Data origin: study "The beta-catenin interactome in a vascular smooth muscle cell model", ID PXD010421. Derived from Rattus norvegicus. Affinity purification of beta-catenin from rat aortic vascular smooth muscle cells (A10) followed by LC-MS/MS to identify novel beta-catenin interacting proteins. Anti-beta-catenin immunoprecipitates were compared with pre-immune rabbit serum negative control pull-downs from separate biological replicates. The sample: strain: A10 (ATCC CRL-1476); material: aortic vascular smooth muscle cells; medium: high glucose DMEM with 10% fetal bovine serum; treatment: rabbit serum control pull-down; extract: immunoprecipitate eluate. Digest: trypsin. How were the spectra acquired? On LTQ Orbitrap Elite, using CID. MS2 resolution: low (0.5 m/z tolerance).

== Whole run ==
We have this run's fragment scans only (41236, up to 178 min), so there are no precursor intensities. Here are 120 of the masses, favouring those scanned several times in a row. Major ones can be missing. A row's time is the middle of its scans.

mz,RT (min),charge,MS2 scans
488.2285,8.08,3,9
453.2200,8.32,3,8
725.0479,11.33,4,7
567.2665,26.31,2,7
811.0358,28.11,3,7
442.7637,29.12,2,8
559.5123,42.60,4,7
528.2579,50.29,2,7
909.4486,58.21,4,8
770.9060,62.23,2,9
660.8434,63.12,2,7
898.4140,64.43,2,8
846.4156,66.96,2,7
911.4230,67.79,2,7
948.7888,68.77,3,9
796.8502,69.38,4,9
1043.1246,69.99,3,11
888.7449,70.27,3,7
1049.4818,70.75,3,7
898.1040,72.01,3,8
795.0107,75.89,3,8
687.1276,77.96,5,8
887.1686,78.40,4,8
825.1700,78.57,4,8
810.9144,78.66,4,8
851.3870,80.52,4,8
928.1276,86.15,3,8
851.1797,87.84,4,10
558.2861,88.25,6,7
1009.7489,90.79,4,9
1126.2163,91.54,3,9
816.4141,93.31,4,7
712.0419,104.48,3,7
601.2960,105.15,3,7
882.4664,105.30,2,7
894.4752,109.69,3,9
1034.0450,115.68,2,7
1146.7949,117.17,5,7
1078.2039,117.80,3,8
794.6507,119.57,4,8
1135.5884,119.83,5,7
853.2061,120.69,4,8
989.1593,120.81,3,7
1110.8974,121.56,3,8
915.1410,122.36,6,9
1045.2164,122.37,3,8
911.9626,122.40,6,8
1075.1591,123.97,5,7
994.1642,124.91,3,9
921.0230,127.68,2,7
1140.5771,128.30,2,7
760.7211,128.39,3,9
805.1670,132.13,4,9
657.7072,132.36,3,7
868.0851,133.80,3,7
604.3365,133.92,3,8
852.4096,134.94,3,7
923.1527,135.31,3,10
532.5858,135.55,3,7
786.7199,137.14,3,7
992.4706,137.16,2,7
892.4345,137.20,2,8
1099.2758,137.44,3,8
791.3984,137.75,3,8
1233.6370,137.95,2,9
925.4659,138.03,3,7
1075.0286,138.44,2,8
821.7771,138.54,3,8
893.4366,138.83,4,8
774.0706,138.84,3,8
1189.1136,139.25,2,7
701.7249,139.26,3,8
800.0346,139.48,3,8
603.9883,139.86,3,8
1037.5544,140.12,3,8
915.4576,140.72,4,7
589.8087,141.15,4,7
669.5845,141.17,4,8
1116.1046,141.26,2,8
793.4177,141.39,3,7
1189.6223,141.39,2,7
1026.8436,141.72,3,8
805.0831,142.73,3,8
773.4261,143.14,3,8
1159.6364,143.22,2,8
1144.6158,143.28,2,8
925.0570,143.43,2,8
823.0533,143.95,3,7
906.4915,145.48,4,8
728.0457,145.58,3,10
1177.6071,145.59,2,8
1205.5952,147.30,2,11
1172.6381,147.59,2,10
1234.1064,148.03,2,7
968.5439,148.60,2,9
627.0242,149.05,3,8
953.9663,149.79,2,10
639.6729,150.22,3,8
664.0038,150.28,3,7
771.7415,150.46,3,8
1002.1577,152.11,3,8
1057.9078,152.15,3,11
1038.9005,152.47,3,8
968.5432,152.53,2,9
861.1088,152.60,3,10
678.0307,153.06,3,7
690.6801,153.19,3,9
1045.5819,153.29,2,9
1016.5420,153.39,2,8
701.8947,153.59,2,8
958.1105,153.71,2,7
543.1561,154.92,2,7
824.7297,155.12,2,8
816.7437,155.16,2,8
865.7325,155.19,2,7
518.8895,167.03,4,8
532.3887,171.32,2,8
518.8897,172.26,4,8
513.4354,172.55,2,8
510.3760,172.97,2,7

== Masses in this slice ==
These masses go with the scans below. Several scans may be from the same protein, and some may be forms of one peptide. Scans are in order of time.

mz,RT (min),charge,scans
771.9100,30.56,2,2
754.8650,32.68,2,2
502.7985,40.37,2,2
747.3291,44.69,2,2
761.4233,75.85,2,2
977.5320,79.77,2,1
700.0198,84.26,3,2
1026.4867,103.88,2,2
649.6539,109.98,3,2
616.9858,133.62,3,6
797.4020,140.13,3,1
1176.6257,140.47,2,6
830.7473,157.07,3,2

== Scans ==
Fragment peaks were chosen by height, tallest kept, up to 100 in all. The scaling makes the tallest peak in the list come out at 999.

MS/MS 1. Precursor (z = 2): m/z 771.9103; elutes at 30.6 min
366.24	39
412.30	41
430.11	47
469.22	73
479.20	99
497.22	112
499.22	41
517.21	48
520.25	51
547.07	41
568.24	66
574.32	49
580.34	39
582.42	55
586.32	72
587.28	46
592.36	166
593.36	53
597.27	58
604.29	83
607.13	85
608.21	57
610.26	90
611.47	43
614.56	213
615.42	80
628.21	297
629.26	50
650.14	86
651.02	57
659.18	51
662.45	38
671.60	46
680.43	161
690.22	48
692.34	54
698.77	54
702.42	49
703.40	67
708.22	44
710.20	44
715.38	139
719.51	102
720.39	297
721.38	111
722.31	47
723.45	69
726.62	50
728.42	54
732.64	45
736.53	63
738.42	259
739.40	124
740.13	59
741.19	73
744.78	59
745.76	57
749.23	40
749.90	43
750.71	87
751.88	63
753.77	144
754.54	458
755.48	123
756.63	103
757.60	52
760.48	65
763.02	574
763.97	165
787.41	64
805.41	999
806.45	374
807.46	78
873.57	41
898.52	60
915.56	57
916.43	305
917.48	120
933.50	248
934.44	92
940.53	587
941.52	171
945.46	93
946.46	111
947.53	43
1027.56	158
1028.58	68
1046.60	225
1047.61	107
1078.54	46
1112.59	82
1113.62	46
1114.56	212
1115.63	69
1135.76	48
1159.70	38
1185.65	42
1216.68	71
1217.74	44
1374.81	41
Ion assignments: y5 (520.25), y8 (805.41), y9 (933.50), y10 (1046.60), y11 (1159.70), y11^2 (580.34), y12 (1216.68), y14 (1374.81), b6 (497.22), b7 (610.26), b8 (738.42), y8-18 (787.41), y9-18 (915.56), y9-17 (916.43), b5-18 (366.24), b6-18 (479.20), b7-18 (592.36), b8-18 (720.39), a6 (469.22), a7 (582.42), prec-18^2 (763.02), b8 13C (739.40), y8 13C (806.45), y9-17 13C (917.48), y9 13C (934.44), y10 13C (1047.61), y12 13C (1217.74)
ID: PAGTGLLQPTSGTQSK [confident, 99%]
From: Replication protein A subunit (Rpa1, A0A0G2KAT3)

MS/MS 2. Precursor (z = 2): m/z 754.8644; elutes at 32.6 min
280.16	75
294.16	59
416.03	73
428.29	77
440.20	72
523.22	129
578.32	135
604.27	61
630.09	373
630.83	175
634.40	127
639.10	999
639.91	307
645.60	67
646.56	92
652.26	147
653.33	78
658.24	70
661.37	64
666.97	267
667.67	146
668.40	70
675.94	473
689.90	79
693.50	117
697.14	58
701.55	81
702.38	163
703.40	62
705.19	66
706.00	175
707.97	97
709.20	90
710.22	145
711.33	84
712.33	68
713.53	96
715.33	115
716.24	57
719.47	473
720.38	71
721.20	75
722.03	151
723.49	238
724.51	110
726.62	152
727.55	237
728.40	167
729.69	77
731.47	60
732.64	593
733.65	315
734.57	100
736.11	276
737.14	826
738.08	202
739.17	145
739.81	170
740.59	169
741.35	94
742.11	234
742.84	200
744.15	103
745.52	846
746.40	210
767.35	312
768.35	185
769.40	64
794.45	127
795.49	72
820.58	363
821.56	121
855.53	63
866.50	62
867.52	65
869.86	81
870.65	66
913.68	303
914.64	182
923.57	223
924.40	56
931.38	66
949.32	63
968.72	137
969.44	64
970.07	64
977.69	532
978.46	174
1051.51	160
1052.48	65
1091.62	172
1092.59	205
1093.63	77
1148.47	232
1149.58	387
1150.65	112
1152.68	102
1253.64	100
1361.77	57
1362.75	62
Ion assignments: y5 (578.32), y6 (693.50), y7 (794.45), y8 (923.57), y9 (1051.51), y10 (1152.68), y11 (1253.64), y12^2 (675.94), b6 (715.33), b8 (931.38), b12 (1362.75), b4-18 (440.20), prec-18^2 (745.52), b6 13C (716.24), y7 13C (795.49), y8 13C (924.40), y9 13C (1052.48)
ID: (cam)-TPTTQETDGFQVK [leaning, 70%]
From: SWI/SNF related, matrix associated, actin dependent regulator of chromatin, subfamily d, member 3 (Smarcd3, A0A8I5ZQQ2), if the peptide is right

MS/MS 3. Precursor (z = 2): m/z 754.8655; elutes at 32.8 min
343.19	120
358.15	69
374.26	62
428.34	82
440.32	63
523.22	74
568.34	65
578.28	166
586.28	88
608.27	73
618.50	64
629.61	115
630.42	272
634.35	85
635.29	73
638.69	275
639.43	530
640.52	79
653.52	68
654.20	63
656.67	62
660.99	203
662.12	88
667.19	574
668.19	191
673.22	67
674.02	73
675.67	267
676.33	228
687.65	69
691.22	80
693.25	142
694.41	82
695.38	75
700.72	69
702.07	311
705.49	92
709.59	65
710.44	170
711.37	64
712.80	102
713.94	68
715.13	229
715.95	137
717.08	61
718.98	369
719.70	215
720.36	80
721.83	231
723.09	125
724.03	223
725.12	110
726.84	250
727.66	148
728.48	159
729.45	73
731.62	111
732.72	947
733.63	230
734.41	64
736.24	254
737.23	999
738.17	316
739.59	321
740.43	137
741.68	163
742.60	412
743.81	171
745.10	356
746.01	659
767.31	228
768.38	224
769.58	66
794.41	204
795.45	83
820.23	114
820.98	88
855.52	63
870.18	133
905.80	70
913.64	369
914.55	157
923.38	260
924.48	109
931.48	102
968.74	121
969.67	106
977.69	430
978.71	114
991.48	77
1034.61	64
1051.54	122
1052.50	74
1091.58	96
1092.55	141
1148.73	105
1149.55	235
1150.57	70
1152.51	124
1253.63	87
Ion assignments: y3 (374.26), y5 (578.28), y6 (693.25), y7 (794.41), y8 (923.38), y9 (1051.54), y10 (1152.51), y11 (1253.63), b5 (586.28), b6 (715.13), b8 (931.48), y9-17 (1034.61), b4-18 (440.32), b5-18 (568.34), prec-18^2 (746.01), y6 13C (694.41), b6 13C (715.95), y7 13C (795.45), y8 13C (924.48), y9 13C (1052.50)
ID: (cam)-TPTTQETDGFQVK [leaning, 70%]
From: SWI/SNF related, matrix associated, actin dependent regulator of chromatin, subfamily d, member 3 (Smarcd3, A0A8I5ZQQ2), if the peptide is right

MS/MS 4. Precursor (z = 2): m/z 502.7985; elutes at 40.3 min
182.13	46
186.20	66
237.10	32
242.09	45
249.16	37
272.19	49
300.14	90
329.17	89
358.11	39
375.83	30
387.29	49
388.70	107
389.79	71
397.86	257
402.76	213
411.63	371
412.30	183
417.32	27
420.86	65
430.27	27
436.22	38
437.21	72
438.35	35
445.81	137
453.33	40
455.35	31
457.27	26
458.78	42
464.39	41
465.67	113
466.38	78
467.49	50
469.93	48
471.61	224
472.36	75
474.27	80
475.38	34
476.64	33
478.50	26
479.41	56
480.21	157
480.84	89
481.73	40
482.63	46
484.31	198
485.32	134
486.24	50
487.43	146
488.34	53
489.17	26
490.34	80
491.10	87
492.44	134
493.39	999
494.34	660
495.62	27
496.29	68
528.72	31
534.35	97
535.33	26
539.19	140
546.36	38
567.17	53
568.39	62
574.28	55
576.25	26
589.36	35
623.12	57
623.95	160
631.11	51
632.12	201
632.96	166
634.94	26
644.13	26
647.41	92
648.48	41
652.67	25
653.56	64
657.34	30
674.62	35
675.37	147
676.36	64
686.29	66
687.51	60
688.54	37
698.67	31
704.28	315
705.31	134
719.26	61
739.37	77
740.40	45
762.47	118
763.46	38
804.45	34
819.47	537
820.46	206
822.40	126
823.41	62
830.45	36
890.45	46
Ion assignments: y3 (387.29), y4 (534.35), y5 (647.41), y6 (762.47), y7 (819.47), b1 (186.20), b3 (358.11), b7 (830.45), b4-18 (453.33), prec-18^2 (493.39), y4 13C (535.33), y5 13C (648.48), y6 13C (763.46), y7 13C (820.46)
ID: (cam)-KGDIFLVR [tentative, 50%]; or K(cam)GDIFLVR [doubtful, 5%]
These differ only in where the modification sits.
From: Transitional endoplasmic reticulum ATPase (Vcp, P46462), if the peptide is right

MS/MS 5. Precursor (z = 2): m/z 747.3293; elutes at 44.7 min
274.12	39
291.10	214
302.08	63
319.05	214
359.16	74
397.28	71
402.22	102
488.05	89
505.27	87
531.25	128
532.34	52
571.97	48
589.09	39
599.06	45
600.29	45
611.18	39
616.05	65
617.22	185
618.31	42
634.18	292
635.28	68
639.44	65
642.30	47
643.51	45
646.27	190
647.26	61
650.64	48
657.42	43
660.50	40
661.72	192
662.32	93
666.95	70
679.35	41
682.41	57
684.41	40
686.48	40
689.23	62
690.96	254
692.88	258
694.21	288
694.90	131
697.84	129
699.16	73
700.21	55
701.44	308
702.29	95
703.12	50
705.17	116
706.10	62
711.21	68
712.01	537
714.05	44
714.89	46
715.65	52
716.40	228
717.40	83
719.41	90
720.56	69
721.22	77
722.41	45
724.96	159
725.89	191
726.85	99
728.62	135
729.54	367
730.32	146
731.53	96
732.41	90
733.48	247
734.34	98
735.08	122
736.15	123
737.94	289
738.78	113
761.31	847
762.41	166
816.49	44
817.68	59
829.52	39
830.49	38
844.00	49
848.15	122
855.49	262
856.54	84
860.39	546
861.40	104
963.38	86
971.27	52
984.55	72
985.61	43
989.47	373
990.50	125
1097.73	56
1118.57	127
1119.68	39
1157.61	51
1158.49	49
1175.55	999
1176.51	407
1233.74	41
Ion assignments: y3 (402.22), y4 (531.25), y5 (646.27), y6 (761.31), y7 (860.39), y8 (989.47), y9 (1118.57), y10 (1175.55), y11^2 (661.72), b2 (319.05), b4 (505.27), b5 (634.18), b8 (963.38), b2-17 (302.08), b3-17 (359.16), b5-17 (617.22), a2 (291.10), y4 13C (532.34), b5-17 13C (618.31), b5 13C (635.28), y5 13C (647.26), y6 13C (762.41), y7 13C (861.40), y8 13C (990.50), y9 13C (1119.68), y10 13C (1176.51)
ID: (cam)-NFGEEVDDENLR [leaning, 65%]
From: a variant or close relative of Polyadenylate-binding protein 1 (Pabpc1, Q9EPH8), if the peptide is right

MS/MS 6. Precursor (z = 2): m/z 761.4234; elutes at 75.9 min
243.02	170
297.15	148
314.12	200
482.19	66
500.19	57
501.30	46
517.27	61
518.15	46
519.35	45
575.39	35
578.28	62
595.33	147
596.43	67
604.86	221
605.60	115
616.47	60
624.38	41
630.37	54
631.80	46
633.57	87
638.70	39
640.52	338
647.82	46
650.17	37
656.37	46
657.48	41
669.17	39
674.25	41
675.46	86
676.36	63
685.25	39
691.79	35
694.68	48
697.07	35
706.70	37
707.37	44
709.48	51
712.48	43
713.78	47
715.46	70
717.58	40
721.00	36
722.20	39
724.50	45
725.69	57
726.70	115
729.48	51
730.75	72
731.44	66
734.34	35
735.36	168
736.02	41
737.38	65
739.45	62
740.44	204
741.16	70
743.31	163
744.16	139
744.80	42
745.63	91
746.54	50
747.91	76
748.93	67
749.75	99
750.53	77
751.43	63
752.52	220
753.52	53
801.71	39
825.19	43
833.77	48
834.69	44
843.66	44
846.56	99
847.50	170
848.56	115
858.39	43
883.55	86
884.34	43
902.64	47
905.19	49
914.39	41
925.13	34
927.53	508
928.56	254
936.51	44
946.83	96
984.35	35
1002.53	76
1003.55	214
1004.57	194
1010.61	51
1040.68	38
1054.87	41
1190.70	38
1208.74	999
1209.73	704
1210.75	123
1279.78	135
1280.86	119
Ion assignments: y9 (927.53), y10 (1040.68), y12 (1208.74), y12^2 (604.86), y13 (1279.78), y13^2 (640.52), b2 (243.02), b3 (314.12), b5 (482.19), b6 (595.33), b3-17 (297.15), b6-17 (578.28), b9-17 (847.50), prec-18^2 (752.52), b6 13C (596.43), b9-17 13C (848.56), y9 13C (928.56), y12 13C (1209.73), y13 13C (1280.86)
ID: (cam)-NAAPALPATLGALER [doubtful, 35%]
From: procollagen galactosyltransferase (Colgalt1, A6K9X0), if the peptide is right

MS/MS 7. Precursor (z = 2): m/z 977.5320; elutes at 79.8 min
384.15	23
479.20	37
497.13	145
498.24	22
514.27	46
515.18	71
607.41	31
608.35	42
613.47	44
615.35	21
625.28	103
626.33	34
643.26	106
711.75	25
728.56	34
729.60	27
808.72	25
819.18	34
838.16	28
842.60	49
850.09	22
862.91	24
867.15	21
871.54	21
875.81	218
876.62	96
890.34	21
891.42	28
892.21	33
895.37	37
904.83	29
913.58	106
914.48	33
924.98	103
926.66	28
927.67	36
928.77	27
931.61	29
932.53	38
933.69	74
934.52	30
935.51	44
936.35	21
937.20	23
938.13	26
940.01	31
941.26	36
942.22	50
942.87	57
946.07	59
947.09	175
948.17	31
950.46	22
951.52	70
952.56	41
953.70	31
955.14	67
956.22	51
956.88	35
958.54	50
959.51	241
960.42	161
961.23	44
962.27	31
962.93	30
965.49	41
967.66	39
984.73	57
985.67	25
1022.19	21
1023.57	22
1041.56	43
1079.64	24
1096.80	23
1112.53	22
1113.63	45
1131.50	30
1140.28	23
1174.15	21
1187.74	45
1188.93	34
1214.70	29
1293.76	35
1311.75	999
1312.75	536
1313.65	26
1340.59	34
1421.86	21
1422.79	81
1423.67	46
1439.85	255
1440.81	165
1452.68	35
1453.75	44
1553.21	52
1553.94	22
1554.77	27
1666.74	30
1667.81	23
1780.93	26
Ion assignments: y4 (514.27), y5 (613.47), y6 (728.56), y7 (842.60), y8 (913.58), y9 (984.73), y10 (1113.63), y11 (1214.70), y12 (1311.75), y13 (1439.85), b5 (515.18), b6 (643.26), b10 (1041.56), b11 (1112.53), b15 (1553.94), y9-17 (967.66), y12-18 (1293.76), y13-18 (1421.86), b5-18 (497.13), b6-18 (625.28), b10-18 (1023.57), a6 (615.35), b14-18 or y13-17 (1422.79), y8 13C (914.48), y9 13C (985.67), y12 13C (1312.75)
ID: ATQTLQPTEAANDVLILR [confident, 99%]
From: Mitotic deacetylase associated SANT domain protein (Mideas, D4ACA6)

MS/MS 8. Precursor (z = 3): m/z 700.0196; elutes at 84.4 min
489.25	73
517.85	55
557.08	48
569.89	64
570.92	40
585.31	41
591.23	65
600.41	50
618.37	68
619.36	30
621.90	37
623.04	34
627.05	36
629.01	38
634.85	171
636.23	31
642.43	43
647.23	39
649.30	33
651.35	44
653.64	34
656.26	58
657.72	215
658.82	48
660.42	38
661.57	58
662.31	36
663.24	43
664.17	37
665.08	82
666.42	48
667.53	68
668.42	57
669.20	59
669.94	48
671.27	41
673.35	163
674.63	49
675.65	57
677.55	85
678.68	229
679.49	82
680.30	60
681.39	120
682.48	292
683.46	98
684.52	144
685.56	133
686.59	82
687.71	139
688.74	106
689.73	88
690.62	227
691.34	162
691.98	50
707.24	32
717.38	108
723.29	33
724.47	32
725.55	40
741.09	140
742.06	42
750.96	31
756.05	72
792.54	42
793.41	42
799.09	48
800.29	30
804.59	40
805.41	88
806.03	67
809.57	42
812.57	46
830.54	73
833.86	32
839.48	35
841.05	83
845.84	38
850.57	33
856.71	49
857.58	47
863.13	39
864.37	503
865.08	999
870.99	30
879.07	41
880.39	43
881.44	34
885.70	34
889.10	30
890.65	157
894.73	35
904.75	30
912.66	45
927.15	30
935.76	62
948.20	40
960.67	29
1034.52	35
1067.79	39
Ion assignments: y5 (489.25), y7 (717.38), y8 (830.54), b5 (636.23), b10^2 (634.85), b11^2 (691.34), b12^2 (741.09), b13^2 (805.41), b14^2 (841.05), b15^2 (890.65), b11-18^2 (682.48)
ID: (cam)-ALHEQEIDFQLVEAVDGK [tentative, 50%]; or ALH(cam)EQEIDFQLVEAVDGK [doubtful, 15%]; or ALHE(cam)QEIDFQLVEAVDGK [doubtful, 5%]
These differ only in where the modification sits.
From: procollagen galactosyltransferase (Colgalt1, A6K9X0), if the peptide is right

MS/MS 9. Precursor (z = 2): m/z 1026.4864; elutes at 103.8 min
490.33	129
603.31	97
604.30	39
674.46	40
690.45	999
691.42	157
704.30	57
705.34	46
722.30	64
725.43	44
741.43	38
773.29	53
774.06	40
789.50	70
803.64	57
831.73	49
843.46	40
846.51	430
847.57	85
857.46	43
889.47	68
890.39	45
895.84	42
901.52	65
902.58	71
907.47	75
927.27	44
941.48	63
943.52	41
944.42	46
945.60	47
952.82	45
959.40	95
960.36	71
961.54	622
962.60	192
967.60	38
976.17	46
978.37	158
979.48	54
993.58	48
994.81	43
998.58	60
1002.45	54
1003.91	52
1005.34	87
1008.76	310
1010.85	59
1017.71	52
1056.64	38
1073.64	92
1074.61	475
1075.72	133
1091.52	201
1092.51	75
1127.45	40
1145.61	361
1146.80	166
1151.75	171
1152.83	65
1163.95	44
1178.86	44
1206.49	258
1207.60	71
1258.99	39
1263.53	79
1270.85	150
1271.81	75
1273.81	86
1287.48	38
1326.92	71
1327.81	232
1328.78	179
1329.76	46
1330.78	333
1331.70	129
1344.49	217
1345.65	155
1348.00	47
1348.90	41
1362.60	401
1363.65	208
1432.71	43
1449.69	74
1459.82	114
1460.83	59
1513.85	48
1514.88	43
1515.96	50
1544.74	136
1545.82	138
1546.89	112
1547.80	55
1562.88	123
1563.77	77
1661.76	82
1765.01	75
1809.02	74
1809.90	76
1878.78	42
Ion assignments: y4 (490.33), y5 (603.31), y6 (690.45), y7 (789.50), y8 (846.51), y9 (961.54), y10 (1074.61), y11 (1145.61), y12 (1273.81), y13 (1330.78), y14 (1459.82), y16 (1661.76), y17 (1809.02), b6 (722.30), b8 (907.47), b9 (978.37), b10 (1091.52), b11 (1206.49), b12 (1263.53), b13 (1362.60), b14 (1449.69), b15 (1562.88), y9-18 (943.52), y9-17 (944.42), y10-18 (1056.64), b6-18 (704.30), b8-18 (889.47), b10-18 (1073.64), b14-17 (1432.71), b15-18 (1544.74), y5 13C (604.30), y6 13C (691.42), y8 13C (847.57), y9 13C (962.60), b9 13C (979.48), y10 13C (1075.72), b10 13C (1092.51), y11 13C (1146.80), b11 13C (1207.60), y13 13C (1331.70), b13 13C (1363.65), y14 13C (1460.83), b15-18 13C (1545.82), b15 13C (1563.77), y17 13C (1809.90)
ID: GWFDSEGQALDGVSISDLR [confident, 99%]
From: Replication protein A subunit (Rpa1, A0A0G2KAT3)

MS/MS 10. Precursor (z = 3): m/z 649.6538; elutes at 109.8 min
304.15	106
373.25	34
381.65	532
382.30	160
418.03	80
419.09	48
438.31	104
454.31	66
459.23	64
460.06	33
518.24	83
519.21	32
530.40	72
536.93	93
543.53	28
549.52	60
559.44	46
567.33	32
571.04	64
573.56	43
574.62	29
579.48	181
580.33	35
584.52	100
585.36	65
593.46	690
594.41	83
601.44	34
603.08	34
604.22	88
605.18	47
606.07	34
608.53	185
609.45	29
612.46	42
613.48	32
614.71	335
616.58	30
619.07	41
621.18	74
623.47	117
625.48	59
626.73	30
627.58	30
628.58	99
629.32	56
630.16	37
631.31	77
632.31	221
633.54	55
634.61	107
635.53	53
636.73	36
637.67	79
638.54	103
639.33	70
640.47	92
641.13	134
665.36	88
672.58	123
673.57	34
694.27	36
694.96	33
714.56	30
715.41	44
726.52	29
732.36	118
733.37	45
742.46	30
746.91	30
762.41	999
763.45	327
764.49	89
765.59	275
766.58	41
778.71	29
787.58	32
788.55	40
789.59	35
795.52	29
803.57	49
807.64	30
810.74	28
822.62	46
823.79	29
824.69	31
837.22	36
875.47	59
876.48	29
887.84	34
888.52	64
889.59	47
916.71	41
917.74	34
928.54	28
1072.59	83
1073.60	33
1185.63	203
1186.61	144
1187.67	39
Ion assignments: y6 (762.41), y6^2 (381.65), y7 (875.47), y7^2 (438.31), b10 (1072.59), b10^2 (536.93), b11 (1185.63), b11^2 (593.46), y11-18^2 (640.47), b6-18 (632.31), b11-18^2 (584.52), y6 13C (763.45), y7 13C (876.48), b10 13C (1073.60), b11 13C (1186.61)
ID: LGIHKTDPTALTEEEVR with a calcium ion in place of two protons (+37.947 Da); the site is not settled [fairly confident, 90%]
From: Monofunctional C1-tetrahydrofolate synthase, mitochondrial (Mthfd1l, B2GUZ3)

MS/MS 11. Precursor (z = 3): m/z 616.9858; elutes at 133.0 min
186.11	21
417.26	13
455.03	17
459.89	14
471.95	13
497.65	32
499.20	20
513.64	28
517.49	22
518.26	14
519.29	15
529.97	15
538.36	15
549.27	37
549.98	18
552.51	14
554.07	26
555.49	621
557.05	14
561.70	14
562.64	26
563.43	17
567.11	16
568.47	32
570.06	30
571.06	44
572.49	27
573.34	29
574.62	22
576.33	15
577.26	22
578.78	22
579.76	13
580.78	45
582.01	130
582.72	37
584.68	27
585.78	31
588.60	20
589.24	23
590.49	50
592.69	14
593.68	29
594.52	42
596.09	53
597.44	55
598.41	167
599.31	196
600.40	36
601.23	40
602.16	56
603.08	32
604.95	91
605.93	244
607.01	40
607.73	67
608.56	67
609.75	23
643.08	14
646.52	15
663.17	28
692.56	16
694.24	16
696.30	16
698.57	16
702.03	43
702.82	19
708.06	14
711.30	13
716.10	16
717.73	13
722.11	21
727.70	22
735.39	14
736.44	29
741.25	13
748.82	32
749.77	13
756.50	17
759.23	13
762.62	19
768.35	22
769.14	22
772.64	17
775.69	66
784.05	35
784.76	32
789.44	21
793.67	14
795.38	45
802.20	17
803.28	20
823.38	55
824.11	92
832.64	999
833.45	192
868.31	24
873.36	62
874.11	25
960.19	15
Ion assignments: no assignments
ID: no reliable match

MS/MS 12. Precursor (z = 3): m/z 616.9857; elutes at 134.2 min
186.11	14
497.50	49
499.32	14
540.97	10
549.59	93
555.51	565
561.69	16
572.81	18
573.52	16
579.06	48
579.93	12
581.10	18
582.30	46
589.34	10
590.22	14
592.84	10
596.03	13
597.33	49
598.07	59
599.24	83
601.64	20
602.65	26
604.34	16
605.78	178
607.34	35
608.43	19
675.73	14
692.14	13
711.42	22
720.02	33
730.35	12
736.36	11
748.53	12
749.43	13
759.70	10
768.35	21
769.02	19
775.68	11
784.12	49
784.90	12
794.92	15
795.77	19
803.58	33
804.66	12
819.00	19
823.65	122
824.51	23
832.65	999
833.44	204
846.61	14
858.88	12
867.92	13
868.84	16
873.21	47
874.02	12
Ion assignments: y14^2 (784.12), y15^2 (832.65), b11^2 (599.24), b13^2 (711.42), b15^2 (803.58), y15-18^2 (823.65)
ID: NAPAIIFIDELDAIAPK and a calcium ion in place of two protons (+37.947 Da), position not fixed by the fragments [fairly confident, 90%]
From: Transitional endoplasmic reticulum ATPase (Vcp, P46462)

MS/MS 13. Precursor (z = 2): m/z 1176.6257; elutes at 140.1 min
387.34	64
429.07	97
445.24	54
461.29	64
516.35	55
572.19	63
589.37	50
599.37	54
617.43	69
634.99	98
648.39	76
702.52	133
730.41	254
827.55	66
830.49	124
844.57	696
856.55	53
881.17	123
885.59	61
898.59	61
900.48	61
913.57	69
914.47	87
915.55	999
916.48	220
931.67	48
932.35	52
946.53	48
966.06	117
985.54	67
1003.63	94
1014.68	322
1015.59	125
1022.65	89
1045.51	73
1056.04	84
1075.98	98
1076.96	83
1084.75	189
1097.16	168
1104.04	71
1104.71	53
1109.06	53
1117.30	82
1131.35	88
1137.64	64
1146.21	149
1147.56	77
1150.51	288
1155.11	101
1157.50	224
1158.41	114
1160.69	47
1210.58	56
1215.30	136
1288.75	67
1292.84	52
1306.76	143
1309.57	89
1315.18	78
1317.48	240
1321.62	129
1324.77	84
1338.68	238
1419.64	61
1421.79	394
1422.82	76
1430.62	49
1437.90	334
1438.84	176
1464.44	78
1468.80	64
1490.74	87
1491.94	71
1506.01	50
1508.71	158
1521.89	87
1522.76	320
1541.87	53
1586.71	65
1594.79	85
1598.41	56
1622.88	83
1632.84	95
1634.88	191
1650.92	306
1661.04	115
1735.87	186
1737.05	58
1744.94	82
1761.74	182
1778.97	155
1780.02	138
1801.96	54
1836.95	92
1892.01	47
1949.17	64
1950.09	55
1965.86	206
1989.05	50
Ion assignments: y3 (387.34), y4 (516.35), y5 (617.43), y6 (730.41), y7 (844.57), y8 (915.55), y9 (1014.68), y10^2 (589.37), y11 (1306.76), y12 (1421.79), y13 (1522.76), y14 (1650.92), y15 (1778.97), y16 (1892.01), y16^2 (946.53), y18^2 (1084.75), b4 (461.29), b6 (702.52), b7 (830.49), b8 (931.67), b11 (1338.68), b12 (1437.90), b13 (1508.71), b14 (1622.88), b15 (1735.87), b16 (1836.95), y5-18 (599.37), y7-17 (827.55), y8-17 (898.59), y10-17 (1160.69), y11-18 (1288.75), y14-18 (1632.84), y15-18^2 (881.17), b8-18 (913.57), b8-17 (914.47), b11-17 (1321.62), b13-18 (1490.74), a10 (1147.56), y8 13C (916.48), y9 13C (1015.59), y12 13C (1422.82), b12 13C (1438.84), b15 13C (1737.05), y15 13C (1780.02)
ID: LAYLLQQTDEYVANLTELVR [confident, 99%]
From: SWI/SNF-related matrix-associated actin-dependent regulator of chromatin subfamily A member 4 (Smarca4, Q8K1P7)

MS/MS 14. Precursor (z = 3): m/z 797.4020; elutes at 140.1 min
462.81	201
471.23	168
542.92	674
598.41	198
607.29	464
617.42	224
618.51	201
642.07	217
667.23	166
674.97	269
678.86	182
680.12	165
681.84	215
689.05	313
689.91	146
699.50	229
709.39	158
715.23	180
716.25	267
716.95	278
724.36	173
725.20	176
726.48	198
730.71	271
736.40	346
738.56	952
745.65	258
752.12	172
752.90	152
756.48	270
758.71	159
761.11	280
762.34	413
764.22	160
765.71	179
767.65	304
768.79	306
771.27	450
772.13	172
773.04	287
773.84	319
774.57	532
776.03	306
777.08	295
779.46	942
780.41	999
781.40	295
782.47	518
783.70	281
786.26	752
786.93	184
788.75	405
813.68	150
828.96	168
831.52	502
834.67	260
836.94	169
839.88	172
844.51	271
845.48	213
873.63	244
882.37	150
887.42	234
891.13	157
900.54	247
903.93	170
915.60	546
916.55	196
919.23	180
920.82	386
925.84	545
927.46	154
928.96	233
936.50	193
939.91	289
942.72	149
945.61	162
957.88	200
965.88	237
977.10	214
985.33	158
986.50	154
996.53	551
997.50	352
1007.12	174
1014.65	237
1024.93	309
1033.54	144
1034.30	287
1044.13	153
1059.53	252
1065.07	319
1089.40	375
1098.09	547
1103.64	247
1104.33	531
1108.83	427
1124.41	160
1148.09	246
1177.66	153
Ion assignments: y5 (617.42), y7 (844.51), y8 (915.60), y9 (1014.65), y10 (1177.66), y18^2 (1103.64), b10^2 (607.29), b11^2 (689.05), b12^2 (738.56), b13^2 (773.84), b15^2 (887.42), b19^2 (1108.83), y8 13C (916.55)
ID: LAYLLQQTDEYVANLTELVR with a calcium ion in place of two protons (+37.947 Da); the site is not settled [tentative, 40%]
From: SWI/SNF-related matrix-associated actin-dependent regulator of chromatin subfamily A member 4 (Smarca4, Q8K1P7), if the peptide is right

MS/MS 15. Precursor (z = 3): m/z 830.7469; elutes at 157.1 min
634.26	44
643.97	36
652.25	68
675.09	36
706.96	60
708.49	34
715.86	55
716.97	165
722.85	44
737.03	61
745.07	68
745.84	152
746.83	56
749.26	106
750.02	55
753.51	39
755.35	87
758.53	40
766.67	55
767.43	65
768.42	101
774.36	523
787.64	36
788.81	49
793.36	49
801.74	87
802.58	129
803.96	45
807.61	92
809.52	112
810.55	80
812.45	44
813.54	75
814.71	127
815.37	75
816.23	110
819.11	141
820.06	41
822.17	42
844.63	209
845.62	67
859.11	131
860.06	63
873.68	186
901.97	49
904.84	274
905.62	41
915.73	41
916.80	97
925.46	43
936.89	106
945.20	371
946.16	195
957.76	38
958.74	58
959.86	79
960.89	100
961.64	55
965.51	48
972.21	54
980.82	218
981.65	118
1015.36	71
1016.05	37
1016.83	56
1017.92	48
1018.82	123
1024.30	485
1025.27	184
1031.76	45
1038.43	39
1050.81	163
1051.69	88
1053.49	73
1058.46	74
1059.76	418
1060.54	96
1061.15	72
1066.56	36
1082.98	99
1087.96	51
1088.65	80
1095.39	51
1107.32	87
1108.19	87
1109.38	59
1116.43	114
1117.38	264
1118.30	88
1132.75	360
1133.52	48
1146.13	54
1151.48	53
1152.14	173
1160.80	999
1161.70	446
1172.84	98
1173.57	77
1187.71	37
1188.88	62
Ion assignments: no assignments
ID: unidentified

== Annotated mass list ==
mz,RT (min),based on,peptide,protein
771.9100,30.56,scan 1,PAGTGLLQPTSGTQSK,Rpa1
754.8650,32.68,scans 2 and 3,(cam)-TPTTQETDGFQVK (uncertain),"Smarcd3, if the peptide is right"
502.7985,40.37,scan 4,(cam)-KGDIFLVR (only a guess),"Vcp, if the peptide is right"
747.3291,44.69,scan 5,(cam)-NFGEEVDDENLR (uncertain),"a variant or close relative of Pabpc1, if the peptide is right"
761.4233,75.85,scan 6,(cam)-NAAPALPATLGALER (only a guess),"Colgalt1, if the peptide is right"
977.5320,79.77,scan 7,ATQTLQPTEAANDVLILR,Mideas
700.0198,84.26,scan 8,(cam)-ALHEQEIDFQLVEAVDGK (uncertain),"Colgalt1, if the peptide is right"
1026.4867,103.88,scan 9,GWFDSEGQALDGVSISDLR,Rpa1
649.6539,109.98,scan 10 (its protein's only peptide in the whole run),"LGIHKTDPTALTEEEVR, carrying a calcium ion in place of two protons (+37.947 Da) at an undetermined site",Mthfd1l (rests on one peptide)
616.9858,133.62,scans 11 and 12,"NAPAIIFIDELDAIAPK, carrying a calcium ion in place of two protons (+37.947 Da) at an undetermined site",Vcp
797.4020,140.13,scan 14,LAYLLQQTDEYVANLTELVR with a calcium ion in place of two protons (+37.947 Da); the site is not settled (only a guess),"Smarca4, if the peptide is right"
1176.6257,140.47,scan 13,LAYLLQQTDEYVANLTELVR,Smarca4
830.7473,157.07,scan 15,unlabelled,-

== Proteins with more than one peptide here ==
- Scans 1 and 9: 2 peptides of Replication protein A subunit (Rpa1, A0A0G2KAT3). These scans cover residues 157-172 and 402-420 of its 603 residues.